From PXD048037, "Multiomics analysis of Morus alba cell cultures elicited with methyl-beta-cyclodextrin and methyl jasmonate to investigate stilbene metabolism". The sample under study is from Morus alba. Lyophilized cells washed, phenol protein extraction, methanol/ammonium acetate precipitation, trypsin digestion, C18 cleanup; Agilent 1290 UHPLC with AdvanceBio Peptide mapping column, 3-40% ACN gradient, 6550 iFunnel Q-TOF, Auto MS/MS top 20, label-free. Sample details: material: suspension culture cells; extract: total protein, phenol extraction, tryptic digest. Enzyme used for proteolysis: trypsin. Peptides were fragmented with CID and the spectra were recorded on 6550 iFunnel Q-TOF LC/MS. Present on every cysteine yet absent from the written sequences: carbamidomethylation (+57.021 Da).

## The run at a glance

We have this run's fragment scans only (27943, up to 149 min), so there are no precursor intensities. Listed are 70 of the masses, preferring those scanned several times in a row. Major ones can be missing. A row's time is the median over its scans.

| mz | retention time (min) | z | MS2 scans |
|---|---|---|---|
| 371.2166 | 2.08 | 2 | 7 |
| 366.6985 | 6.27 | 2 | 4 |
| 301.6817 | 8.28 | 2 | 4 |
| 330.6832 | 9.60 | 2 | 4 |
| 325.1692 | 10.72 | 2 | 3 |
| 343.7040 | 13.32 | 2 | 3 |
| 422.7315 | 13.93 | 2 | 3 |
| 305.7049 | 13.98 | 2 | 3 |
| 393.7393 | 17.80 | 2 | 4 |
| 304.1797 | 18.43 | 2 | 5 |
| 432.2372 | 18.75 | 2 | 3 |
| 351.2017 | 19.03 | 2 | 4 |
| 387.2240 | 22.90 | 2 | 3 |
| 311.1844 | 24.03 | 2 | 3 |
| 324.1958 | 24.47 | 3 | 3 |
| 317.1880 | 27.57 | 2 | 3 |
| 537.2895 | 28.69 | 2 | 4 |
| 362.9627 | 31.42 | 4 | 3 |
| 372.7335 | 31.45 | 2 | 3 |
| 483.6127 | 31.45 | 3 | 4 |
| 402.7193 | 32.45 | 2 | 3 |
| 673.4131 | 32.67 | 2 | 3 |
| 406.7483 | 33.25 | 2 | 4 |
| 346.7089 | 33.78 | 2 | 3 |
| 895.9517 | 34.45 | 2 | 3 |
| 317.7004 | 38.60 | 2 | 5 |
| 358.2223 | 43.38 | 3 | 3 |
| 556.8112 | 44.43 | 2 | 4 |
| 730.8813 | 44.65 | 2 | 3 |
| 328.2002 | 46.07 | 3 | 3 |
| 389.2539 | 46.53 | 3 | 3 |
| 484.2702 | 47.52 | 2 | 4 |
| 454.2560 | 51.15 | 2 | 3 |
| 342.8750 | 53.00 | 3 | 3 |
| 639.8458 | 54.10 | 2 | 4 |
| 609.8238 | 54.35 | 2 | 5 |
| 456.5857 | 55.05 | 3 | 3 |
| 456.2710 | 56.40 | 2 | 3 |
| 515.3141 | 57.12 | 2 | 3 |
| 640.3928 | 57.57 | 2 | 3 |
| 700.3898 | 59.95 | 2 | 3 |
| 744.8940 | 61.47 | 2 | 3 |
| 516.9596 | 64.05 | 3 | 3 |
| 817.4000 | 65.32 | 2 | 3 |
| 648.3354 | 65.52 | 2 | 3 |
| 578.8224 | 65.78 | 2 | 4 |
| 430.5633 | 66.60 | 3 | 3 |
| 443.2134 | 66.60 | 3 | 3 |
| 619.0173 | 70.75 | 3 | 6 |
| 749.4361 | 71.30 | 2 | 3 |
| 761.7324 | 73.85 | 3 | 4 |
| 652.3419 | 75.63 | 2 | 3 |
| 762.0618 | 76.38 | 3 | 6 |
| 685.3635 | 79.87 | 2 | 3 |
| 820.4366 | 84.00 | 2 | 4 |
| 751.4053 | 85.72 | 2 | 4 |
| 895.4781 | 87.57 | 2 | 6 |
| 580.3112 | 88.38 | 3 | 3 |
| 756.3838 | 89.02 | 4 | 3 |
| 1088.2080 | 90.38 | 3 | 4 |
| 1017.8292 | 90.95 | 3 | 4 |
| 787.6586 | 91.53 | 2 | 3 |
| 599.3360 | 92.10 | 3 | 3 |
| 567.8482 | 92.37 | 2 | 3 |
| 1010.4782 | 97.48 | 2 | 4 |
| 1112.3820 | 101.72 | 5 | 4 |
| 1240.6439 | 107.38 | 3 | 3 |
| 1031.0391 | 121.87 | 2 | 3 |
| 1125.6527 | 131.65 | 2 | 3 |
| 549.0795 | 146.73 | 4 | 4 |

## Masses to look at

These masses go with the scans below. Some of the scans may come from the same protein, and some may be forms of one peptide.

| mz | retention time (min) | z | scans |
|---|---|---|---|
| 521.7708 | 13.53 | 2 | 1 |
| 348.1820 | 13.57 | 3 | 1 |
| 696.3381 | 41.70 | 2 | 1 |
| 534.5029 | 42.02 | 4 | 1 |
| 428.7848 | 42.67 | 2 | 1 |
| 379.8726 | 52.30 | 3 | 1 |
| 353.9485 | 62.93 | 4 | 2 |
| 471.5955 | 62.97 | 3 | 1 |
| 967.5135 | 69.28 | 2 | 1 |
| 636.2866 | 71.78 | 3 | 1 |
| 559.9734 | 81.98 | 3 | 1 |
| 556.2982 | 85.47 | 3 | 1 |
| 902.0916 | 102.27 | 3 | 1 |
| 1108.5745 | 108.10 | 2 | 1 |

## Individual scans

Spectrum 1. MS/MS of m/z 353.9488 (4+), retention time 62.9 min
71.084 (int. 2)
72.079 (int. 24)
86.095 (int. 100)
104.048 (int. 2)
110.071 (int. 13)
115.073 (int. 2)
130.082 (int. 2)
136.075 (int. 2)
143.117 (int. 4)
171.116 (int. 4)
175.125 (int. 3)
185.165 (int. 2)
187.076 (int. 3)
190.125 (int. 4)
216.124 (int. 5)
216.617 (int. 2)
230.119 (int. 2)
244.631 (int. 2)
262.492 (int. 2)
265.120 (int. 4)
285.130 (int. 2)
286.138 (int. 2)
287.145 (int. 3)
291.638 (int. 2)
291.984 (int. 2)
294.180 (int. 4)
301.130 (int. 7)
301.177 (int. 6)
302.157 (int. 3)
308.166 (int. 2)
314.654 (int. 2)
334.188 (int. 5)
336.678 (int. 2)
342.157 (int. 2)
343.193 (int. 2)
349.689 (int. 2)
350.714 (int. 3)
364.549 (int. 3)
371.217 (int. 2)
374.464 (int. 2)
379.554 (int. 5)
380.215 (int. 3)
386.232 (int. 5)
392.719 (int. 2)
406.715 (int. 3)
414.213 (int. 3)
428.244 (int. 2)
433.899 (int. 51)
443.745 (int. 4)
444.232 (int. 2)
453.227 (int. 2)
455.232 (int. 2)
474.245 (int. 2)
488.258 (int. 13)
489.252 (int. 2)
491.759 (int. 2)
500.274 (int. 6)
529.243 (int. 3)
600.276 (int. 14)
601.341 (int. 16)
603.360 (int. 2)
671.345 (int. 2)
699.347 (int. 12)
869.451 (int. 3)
Labelled peaks: immonium V (72.079), immonium L/I (86.095), immonium H (110.071), immonium Y (136.075), y3++ (216.124), y4++ (244.631), int DAV (286.138), y2+ (294.180), int YH (301.130), y5++ (301.177), int GHF (342.157), p-NH3++++ (349.689), y6++ (350.714), y7++ (386.232), b7++ (406.715), b3+ (414.213), y11+++ (433.899), y8++ (443.745), y4+ (488.258), int YHLD (529.243), y5+ (601.341), y8-NH3+ (869.451)
Candidates: {"LYHLDAVLGHFK": "near certain"}
Protein: Glutathione S-transferase (L484_025426, W9RCX8, Morus notabilis)

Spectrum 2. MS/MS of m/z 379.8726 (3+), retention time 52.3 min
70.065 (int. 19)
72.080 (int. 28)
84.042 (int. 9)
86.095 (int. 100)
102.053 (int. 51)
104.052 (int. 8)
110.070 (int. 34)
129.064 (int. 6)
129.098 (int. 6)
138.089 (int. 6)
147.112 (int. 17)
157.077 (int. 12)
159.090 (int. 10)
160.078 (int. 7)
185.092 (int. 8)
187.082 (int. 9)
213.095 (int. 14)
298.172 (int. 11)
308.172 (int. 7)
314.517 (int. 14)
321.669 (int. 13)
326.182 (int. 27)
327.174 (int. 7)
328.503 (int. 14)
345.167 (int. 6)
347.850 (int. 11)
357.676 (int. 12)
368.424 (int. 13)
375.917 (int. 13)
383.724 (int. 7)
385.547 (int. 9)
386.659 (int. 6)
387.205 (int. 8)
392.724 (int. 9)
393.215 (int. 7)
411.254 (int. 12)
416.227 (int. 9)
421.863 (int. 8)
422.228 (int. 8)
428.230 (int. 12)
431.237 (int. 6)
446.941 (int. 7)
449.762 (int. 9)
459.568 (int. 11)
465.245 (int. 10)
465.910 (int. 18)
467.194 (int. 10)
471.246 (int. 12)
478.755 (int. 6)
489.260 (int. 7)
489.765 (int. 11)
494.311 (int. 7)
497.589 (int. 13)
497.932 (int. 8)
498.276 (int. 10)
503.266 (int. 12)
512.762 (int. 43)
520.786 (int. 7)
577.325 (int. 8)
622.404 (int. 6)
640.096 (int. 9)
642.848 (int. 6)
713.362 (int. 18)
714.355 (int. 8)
Labelled peaks: immonium V (72.080), immonium L/I (86.095), immonium H (110.070), y2+ (213.095), y3-H2O+ (308.172), b5++ (321.669), y3+ (326.182), y8-H2O++ (422.228), y8++ (431.237), y9++ (512.762), b6+ (713.362)
Candidates: {"LYHLDAVLGH": "near certain"}
Protein: Glutathione S-transferase (L484_025426, W9RCX8, Morus notabilis)

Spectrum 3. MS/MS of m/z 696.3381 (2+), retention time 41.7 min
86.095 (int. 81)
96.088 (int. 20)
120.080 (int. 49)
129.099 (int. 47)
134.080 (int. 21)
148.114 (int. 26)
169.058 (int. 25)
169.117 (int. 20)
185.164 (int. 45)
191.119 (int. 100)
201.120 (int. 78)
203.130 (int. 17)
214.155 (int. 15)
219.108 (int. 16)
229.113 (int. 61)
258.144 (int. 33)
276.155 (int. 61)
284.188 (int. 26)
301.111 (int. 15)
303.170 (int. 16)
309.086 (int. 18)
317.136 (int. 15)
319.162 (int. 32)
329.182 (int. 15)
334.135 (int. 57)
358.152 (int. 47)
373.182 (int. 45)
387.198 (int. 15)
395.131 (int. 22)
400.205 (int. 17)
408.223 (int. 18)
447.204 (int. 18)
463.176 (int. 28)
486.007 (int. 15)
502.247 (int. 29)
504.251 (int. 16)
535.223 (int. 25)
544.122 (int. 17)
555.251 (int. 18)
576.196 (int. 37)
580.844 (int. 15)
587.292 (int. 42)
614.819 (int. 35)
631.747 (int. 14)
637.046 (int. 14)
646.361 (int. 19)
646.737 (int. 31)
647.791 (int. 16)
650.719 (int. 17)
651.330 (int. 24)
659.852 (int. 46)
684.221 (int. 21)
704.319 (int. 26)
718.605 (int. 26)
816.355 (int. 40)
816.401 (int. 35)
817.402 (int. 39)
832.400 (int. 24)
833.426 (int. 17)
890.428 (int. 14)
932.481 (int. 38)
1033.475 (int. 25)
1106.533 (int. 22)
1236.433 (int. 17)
Labelled peaks: immonium L/I (86.095), immonium F (120.080), a2+ (191.119), b2+ (219.108), y2-H2O+ (258.144), y2+ (276.155), b3+ (334.135), b4+ (463.176), y4+ (502.247), y10++ (587.292), y7+ (816.401), b8+ (890.428)
Candidates: {"AFDEIDKAPEEK": "near certain"}
Protein: Elongation factor Tu (L484_025018, W9QVI5, Morus notabilis)

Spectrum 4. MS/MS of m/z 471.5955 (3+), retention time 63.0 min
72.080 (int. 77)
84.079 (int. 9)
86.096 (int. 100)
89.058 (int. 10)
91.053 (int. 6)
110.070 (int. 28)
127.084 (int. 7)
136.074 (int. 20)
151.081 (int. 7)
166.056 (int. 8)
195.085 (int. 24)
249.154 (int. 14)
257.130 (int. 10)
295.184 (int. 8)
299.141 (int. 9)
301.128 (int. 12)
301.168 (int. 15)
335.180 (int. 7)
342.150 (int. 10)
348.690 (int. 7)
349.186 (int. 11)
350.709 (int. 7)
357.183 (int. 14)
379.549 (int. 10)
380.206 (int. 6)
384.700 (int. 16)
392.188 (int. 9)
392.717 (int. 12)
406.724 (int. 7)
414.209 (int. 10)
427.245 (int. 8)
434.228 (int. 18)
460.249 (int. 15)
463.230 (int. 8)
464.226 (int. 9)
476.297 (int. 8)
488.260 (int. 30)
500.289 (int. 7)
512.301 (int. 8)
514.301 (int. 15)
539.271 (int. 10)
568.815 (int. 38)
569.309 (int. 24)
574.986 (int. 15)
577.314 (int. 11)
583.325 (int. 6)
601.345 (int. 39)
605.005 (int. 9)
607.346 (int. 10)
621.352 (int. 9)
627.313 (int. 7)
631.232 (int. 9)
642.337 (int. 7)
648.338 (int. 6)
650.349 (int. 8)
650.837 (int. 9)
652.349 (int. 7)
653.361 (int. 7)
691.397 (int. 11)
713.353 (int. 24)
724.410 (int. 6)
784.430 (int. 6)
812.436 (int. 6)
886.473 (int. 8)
Same neutral mass as scan 1, at another charge and at about the same time. The peaks in common include scan 1's b3+, b7++, y4+, y5+ and y6++.
Labelled peaks: immonium V (72.080), immonium L/I (86.096), immonium H (110.070), immonium Y (136.074), int YH (301.128), y6++ (350.709), b6++ (357.183), b7++ (406.724), b3+ (414.209), y4+ (488.260), y9++ (500.289), y10++ (568.815), y5+ (601.345), b5+ (642.337), y11++ (650.349), b6+ (713.353), a7+ (784.430), b7+ (812.436), y8+ (886.473)
Candidates: {"LYHLDAVLGHFK": "near certain"}
Protein: Glutathione S-transferase (L484_025426, W9RCX8, Morus notabilis)

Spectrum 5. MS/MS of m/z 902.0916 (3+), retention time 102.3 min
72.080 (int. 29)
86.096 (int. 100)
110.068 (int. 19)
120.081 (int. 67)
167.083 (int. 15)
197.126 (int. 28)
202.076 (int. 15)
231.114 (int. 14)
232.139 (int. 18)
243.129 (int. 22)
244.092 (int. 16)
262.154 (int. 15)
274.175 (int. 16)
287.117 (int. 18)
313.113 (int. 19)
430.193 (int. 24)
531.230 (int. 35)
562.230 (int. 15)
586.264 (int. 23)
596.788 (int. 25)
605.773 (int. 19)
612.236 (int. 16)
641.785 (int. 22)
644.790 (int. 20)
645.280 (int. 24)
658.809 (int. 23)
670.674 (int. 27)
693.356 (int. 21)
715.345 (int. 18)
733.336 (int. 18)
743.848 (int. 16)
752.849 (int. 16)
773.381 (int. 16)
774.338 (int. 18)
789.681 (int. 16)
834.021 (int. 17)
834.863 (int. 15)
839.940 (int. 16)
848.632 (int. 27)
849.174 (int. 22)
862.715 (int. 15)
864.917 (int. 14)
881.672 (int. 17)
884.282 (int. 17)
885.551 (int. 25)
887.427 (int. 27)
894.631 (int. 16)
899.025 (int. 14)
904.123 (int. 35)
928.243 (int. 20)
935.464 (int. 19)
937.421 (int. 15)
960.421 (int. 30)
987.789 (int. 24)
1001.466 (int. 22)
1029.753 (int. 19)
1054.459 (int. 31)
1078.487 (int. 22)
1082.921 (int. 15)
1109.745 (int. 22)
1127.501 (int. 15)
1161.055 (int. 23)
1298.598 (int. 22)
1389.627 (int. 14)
Labelled peaks: immonium V (72.080), immonium L/I (86.096), immonium F (120.081), y2+ (287.117), int NESV (430.193), y5+ (645.280), b12++ (658.809), b13++ (715.345), b7+ (774.338), b8+ (887.427), y8+ (960.421), b9+ (1001.466), b12-H2O+ (1298.598)
Candidates: {"GHSYSEIINESVIESVDSLNPFMH": "very likely"}
Protein: Ketol-acid reductoisomerase, chloroplastic (L484_027131, W9S915, Morus notabilis)

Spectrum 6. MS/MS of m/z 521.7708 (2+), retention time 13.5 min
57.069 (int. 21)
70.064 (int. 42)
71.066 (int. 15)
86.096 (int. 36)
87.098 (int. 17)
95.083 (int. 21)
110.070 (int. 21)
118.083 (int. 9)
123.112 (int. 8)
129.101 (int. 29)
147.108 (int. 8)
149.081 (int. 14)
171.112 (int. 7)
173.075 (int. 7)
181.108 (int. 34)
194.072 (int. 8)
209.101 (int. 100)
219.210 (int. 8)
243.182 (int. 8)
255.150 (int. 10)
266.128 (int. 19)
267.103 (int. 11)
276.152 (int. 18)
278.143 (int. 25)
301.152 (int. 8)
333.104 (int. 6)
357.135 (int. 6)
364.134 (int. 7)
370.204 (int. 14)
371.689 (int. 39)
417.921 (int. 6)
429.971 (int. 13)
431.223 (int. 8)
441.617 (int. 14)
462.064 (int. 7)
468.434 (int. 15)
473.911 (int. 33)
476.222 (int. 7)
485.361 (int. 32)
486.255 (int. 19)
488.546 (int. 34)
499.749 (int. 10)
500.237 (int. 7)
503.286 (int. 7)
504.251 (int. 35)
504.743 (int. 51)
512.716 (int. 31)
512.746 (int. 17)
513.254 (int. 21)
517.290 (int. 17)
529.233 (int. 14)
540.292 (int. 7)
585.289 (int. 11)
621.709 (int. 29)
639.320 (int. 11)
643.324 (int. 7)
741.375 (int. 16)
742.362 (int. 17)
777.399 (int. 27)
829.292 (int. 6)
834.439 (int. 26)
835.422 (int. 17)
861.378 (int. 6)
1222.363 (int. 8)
Labelled peaks: immonium P (70.064), immonium L/I (86.096), immonium H (110.070), y1-H2O+ (129.101), a2+ (181.108), b2+ (209.101), b3+ (266.128), y2+ (276.152), int GPYI (431.223), y9++ (486.255), p-NH3++ (513.254), y5+ (517.290), b6+ (639.320), y7+ (777.399), y8+ (834.439)
Candidates: {"AHGPYIAGEK": "near certain"}
Protein: Glutathione S-transferase (L484_025426, W9RCX8, Morus notabilis)

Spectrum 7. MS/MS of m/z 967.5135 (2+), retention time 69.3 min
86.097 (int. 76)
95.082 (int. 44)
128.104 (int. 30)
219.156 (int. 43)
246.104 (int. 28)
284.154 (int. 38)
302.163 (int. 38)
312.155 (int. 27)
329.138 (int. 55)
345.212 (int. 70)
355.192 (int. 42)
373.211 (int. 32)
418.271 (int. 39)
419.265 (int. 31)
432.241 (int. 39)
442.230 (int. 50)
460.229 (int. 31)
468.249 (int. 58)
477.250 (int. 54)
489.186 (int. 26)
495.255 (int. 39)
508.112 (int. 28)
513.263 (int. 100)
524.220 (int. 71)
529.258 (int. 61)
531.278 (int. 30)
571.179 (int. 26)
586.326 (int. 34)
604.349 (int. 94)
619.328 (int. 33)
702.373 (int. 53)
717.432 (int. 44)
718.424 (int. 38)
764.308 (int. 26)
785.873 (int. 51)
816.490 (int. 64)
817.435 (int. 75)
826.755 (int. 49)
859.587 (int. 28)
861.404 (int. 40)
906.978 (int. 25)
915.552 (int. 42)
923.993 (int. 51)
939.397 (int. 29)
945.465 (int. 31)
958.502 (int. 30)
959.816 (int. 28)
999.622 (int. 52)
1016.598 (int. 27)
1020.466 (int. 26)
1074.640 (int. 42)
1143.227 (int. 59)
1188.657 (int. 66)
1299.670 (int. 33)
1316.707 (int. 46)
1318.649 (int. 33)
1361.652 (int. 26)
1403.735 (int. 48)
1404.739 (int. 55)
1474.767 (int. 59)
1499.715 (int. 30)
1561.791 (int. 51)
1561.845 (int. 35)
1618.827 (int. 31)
Labelled peaks: immonium L/I (86.097), b3-H2O+ (284.154), a4+ (345.212), b4-H2O+ (355.192), b4+ (373.211), y4+ (418.271), a5+ (432.241), b5-H2O+ (442.230), b5+ (460.229), b6-H2O+ (513.263), b6+ (531.278), y5-H2O+ (586.326), y5+ (604.349), y13++ (702.373), y6+ (717.432), y7+ (816.490), b9+ (861.404), y8+ (915.552), y18++ (923.993), p-H2O++ (958.502), y9+ (1016.598), y11+ (1188.657), y12-NH3+ (1299.670), y12+ (1316.707), y13+ (1403.735), y13+ isotope (1404.739), y14+ (1474.767), b15-NH3+ (1499.715), y15+ (1561.845)
Candidates: {"STIASASQDGTVVIWTVAK": "near certain"}
Protein: Protein SEC13-like protein (L484_006848, W9R5V5, Morus notabilis)

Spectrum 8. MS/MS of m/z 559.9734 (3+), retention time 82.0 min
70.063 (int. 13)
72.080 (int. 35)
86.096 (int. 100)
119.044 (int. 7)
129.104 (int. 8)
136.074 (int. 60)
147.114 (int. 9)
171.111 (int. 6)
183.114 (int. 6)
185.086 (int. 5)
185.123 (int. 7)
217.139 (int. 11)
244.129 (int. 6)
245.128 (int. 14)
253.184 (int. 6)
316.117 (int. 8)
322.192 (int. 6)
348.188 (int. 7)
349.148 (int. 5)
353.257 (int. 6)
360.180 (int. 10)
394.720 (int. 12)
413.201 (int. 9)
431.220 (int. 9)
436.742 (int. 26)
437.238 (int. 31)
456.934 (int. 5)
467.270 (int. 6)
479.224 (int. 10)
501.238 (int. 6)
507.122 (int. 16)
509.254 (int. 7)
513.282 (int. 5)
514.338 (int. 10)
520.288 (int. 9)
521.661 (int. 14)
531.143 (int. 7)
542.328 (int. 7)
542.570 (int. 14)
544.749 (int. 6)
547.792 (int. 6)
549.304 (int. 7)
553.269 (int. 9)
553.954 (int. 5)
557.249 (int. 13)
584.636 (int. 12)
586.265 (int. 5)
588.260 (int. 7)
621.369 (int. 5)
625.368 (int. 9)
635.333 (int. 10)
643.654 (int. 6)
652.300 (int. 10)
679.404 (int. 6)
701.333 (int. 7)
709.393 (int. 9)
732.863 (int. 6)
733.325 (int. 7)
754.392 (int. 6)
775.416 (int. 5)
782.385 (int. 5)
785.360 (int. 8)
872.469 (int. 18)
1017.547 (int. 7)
Labelled peaks: immonium P (70.063), immonium V (72.080), immonium L/I (86.096), immonium Y (136.074), y1+ (147.114), a2+ (217.139), b2+ (245.128), int PSVE (413.201), y8++ (436.742), a5+ (514.338), b5+ (542.328), b6-H2O+ (625.368), y7+ (775.416), y8+ (872.469)
Candidates: {"LMALLTYPSVEEAIK": "very likely"}
Protein: chorismate mutase (L484_020959, W9QTD0, Morus notabilis)

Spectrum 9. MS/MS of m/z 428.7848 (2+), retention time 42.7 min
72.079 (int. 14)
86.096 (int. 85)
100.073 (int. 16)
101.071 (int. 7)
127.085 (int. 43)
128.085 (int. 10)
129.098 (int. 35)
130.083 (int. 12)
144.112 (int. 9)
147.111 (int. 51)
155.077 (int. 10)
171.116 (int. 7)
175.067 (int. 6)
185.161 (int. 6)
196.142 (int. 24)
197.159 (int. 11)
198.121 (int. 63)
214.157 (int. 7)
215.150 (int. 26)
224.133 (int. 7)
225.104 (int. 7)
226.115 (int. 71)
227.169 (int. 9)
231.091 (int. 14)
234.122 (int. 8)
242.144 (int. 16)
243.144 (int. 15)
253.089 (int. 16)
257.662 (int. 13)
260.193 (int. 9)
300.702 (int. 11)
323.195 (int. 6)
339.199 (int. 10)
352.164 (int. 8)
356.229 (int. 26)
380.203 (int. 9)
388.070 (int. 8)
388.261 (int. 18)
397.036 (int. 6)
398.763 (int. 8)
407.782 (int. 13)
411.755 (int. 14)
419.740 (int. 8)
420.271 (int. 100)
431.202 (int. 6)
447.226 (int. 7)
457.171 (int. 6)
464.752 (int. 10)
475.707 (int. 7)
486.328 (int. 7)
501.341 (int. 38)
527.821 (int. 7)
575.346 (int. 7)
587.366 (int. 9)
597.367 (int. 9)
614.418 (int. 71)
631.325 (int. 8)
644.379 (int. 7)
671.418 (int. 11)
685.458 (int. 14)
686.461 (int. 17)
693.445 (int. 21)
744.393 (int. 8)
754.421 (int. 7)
Labelled peaks: immonium L/I (86.096), immonium Q (101.071), a1+ (144.112), y1+ (147.111), a2+ (215.150), b2-NH3+ (226.115), b2+ (243.144), y2+ (260.193), b3-NH3+ (339.199), b3+ (356.229), y3+ (388.261), p-NH3++ (420.271), y4+ (501.341), b5+ (597.367), y5+ (614.418), y6+ (685.458)
Candidates: {"K(+43.01)ALLQIK": "very likely", "(+43.01)-KALLQIK": "long shot"}
Localization is not certain.
Protein: Polygalacturonase inhibitor (L484_028058, W9SID6, Morus notabilis)

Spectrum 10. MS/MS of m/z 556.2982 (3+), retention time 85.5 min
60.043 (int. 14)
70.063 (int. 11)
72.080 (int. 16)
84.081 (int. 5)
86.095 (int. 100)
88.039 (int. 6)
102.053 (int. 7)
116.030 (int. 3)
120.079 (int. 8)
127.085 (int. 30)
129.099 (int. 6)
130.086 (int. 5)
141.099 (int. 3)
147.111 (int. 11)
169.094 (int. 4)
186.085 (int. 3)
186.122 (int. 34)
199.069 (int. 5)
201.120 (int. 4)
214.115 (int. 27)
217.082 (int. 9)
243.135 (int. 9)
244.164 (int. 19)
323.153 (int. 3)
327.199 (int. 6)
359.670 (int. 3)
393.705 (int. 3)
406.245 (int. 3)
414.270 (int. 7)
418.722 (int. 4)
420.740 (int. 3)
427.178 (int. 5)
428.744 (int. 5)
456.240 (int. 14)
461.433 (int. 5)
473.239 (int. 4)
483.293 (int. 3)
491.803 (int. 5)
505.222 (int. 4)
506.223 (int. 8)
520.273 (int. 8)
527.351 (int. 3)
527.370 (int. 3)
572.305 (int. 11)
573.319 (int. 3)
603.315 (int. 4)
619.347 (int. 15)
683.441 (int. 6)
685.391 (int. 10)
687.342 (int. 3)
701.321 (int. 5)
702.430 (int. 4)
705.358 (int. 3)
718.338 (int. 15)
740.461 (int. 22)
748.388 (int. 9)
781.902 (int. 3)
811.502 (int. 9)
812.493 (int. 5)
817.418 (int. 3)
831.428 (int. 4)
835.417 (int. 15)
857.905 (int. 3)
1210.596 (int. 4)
Labelled peaks: immonium S (60.043), immonium P (70.063), immonium V (72.080), immonium K-NH3 (84.081), immonium L/I (86.095), immonium D (88.039), immonium E (102.053), immonium F (120.079), y1-NH3+ (130.086), y1+ (147.111), a2+ (186.122), b2+ (214.115), int LE (243.135), y2+ (244.164), b3+ (327.199), b4+ (456.240), int VEFP (473.239), y4+ (520.273), b10++ (573.319), b5+ (603.315), y5+ (619.347), b6-NH3+ (701.321), b6+ (718.338), b7+ (831.428)
Candidates: {"NVLEFDISKVEFPK selected as M+2": "very likely"}
Protein: Polygalacturonase inhibitor (L484_028058, W9SID6, Morus notabilis)

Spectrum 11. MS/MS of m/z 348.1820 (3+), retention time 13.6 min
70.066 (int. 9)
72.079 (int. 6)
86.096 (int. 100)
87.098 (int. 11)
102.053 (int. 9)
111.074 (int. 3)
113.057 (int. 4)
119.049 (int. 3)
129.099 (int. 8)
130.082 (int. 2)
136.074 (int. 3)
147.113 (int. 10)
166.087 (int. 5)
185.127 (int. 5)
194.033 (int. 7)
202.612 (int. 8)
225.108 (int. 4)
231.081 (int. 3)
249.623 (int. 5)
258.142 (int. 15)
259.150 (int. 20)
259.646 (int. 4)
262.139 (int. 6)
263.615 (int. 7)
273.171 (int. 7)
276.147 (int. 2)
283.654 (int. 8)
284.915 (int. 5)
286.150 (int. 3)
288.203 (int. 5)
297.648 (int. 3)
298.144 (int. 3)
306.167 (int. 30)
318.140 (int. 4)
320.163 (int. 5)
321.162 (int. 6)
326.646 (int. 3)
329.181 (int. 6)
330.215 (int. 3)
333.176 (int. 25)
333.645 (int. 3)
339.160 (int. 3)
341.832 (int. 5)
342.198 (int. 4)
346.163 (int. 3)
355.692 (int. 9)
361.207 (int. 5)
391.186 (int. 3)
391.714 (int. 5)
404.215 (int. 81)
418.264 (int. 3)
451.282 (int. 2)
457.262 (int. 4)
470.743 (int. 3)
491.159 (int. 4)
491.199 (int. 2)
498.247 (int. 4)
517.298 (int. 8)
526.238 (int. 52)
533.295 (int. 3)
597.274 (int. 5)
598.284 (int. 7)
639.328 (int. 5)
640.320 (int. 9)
Labelled peaks: immonium P (70.066), immonium L/I (86.096), immonium L/I isotope (87.098), immonium Y (136.074), y1+ (147.113), int IA (185.127), y4++ (202.612), y2-H2O+ (258.142), y5++ (259.150), b6++ (320.163), y3+ (333.176), y4+ (404.215), a5+ (498.247), y5+ (517.298), b5+ (526.238), b6+ (639.328)
Candidates: {"AHGPYIAGEK": "likely"}
Protein: Glutathione S-transferase (L484_025426, W9RCX8, Morus notabilis), if the peptide is right

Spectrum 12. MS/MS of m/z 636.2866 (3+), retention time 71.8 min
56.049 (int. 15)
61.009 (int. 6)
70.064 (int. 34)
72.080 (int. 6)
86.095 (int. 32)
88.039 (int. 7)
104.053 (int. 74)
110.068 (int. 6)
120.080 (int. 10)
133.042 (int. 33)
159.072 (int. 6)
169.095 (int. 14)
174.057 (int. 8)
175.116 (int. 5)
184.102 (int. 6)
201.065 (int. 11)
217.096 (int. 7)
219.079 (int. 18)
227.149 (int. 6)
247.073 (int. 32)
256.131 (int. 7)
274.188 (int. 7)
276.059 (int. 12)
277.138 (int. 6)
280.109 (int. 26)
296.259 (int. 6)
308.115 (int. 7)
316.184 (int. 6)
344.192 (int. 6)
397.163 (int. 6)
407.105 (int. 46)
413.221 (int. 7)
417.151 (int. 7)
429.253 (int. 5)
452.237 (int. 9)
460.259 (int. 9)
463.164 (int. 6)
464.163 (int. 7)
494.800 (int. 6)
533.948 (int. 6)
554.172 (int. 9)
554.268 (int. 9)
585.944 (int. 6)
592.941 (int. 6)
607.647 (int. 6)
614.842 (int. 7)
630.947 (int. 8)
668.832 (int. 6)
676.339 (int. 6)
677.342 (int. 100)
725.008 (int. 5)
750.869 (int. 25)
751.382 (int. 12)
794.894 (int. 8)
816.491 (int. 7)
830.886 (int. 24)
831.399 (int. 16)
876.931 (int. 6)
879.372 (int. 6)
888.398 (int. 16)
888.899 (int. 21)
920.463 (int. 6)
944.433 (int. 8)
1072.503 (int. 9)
Labelled peaks: no assignments
Candidates: no reliable match

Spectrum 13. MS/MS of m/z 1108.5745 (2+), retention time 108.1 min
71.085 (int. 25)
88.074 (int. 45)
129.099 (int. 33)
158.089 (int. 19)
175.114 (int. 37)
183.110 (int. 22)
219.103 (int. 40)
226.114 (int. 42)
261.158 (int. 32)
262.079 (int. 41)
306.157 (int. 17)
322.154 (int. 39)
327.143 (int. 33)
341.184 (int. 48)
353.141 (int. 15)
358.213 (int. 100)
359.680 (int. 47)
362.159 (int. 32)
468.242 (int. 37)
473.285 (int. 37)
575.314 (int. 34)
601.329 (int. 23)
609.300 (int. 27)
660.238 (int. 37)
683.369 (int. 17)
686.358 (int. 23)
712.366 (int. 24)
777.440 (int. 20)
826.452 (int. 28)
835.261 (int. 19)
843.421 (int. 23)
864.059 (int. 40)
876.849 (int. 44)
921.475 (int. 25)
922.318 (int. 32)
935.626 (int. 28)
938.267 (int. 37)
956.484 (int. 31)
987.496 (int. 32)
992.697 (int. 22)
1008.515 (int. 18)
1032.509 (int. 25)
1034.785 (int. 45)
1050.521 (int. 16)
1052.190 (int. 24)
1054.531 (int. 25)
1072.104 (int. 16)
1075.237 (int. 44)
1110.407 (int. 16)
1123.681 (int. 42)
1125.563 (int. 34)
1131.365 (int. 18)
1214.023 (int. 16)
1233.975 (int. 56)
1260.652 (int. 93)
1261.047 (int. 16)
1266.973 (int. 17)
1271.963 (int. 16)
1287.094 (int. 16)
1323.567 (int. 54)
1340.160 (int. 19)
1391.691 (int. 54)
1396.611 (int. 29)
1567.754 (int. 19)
Labelled peaks: int PFL (358.213), b4+ (468.242), y4+ (473.285), b6+ (712.366), y8+ (921.475), b8+ (956.484), y17-H2O++ (987.496), y9-H2O+ (1032.509), y9+ (1050.521), y11+ (1260.652), y12+ (1391.691)
Candidates: {"(-17.03)-QLDKPFLMPIEDVFSIQGR": "very likely"}
Protein: Elongation factor Tu (L484_025018, W9QVI5, Morus notabilis)

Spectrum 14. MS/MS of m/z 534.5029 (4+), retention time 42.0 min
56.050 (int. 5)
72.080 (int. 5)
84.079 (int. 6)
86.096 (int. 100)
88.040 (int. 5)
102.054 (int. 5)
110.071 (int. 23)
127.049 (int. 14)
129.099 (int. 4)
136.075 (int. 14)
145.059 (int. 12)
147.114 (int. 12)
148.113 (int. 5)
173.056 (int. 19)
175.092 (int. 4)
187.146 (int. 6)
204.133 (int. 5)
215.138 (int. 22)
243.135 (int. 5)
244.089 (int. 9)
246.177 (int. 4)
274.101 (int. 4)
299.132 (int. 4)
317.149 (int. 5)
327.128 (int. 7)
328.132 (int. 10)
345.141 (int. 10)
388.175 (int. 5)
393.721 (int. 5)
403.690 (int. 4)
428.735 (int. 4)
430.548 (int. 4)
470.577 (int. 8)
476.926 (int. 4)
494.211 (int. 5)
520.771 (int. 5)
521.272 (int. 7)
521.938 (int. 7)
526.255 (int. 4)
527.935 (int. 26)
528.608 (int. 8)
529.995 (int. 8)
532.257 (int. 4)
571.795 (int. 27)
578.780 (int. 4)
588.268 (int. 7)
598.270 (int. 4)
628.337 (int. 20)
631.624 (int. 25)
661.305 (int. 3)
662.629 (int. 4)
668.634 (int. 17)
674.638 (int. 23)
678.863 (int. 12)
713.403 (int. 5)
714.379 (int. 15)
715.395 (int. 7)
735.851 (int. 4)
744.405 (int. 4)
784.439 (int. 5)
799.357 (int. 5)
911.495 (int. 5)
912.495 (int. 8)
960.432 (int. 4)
Labelled peaks: immonium V (72.080), immonium K-NH3 (84.079), immonium L/I (86.096), immonium D (88.040), immonium E (102.054), immonium H (110.071), immonium Y (136.075), y1+ (147.114), y2+ (204.133), a2+ (215.138), b2+ (243.135), int QDT-H2O (327.128), int QDT (345.141), p-H2O++++ (529.995), b11++ (588.268), y17+++ (631.624), y18+++ (674.638), y14++ (799.357), y8+ (960.432)
Candidates: {"IETGHQDTVHGIAMDYYGK": "very likely"}
Protein: Protein SEC13-like protein (L484_006848, W9R5V5, Morus notabilis)

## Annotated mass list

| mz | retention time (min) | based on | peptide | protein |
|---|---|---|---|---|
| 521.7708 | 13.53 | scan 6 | AHGPYIAGEK | Glutathione S-transferase (W9RCX8) |
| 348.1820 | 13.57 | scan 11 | AHGPYIAGEK (uncertain) | Glutathione S-transferase (W9RCX8), if the peptide is right |
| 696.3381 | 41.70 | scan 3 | AFDEIDKAPEEK | Elongation factor Tu (W9QVI5) |
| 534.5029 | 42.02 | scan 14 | IETGHQDTVHGIAMDYYGK | Protein SEC13-like protein (W9R5V5) |
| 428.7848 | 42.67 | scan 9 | K(+43.01)ALLQIK (site uncertain) | Polygalacturonase inhibitor (W9SID6) |
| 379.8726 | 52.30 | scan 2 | LYHLDAVLGH | Glutathione S-transferase (W9RCX8) |
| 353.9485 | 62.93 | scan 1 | LYHLDAVLGHFK | Glutathione S-transferase (W9RCX8) |
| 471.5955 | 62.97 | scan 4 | LYHLDAVLGHFK | Glutathione S-transferase (W9RCX8) |
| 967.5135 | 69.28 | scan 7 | STIASASQDGTVVIWTVAK | Protein SEC13-like protein (W9R5V5) |
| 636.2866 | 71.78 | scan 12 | unknown | - |
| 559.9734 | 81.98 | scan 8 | LMALLTYPSVEEAIK | chorismate mutase (W9QTD0) |
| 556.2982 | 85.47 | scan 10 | NVLEFDISKVEFPK selected as M+2 | Polygalacturonase inhibitor (W9SID6) |
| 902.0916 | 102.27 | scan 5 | GHSYSEIINESVIESVDSLNPFMH | Ketol-acid reductoisomerase, chloroplastic (W9S915) |
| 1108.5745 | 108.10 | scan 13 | (-17.03)-QLDKPFLMPIEDVFSIQGR | Elongation factor Tu (W9QVI5) |

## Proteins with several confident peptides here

- Scans 1, 2, 4 and 6: 3 peptides of Glutathione S-transferase (L484_025426, W9RCX8, Morus notabilis). These scans cover residues 136-145 and 157-168 of its 242 residues. Scan 11 may belong here too.
- Scans 3 and 13: 2 peptides of Elongation factor Tu (L484_025018, W9QVI5, Morus notabilis). These scans cover residues 122-133 and 284-302 of its 473 residues.
- Scans 7 and 14: 2 peptides of Protein SEC13-like protein (L484_006848, W9R5V5, Morus notabilis). These scans cover residues 6-24 and 227-245 of its 302 residues.
- Scans 9 and 10: 2 peptides of Polygalacturonase inhibitor (L484_028058, W9SID6, Morus notabilis). These scans cover residues 34-40 and 251-264 of its 333 residues.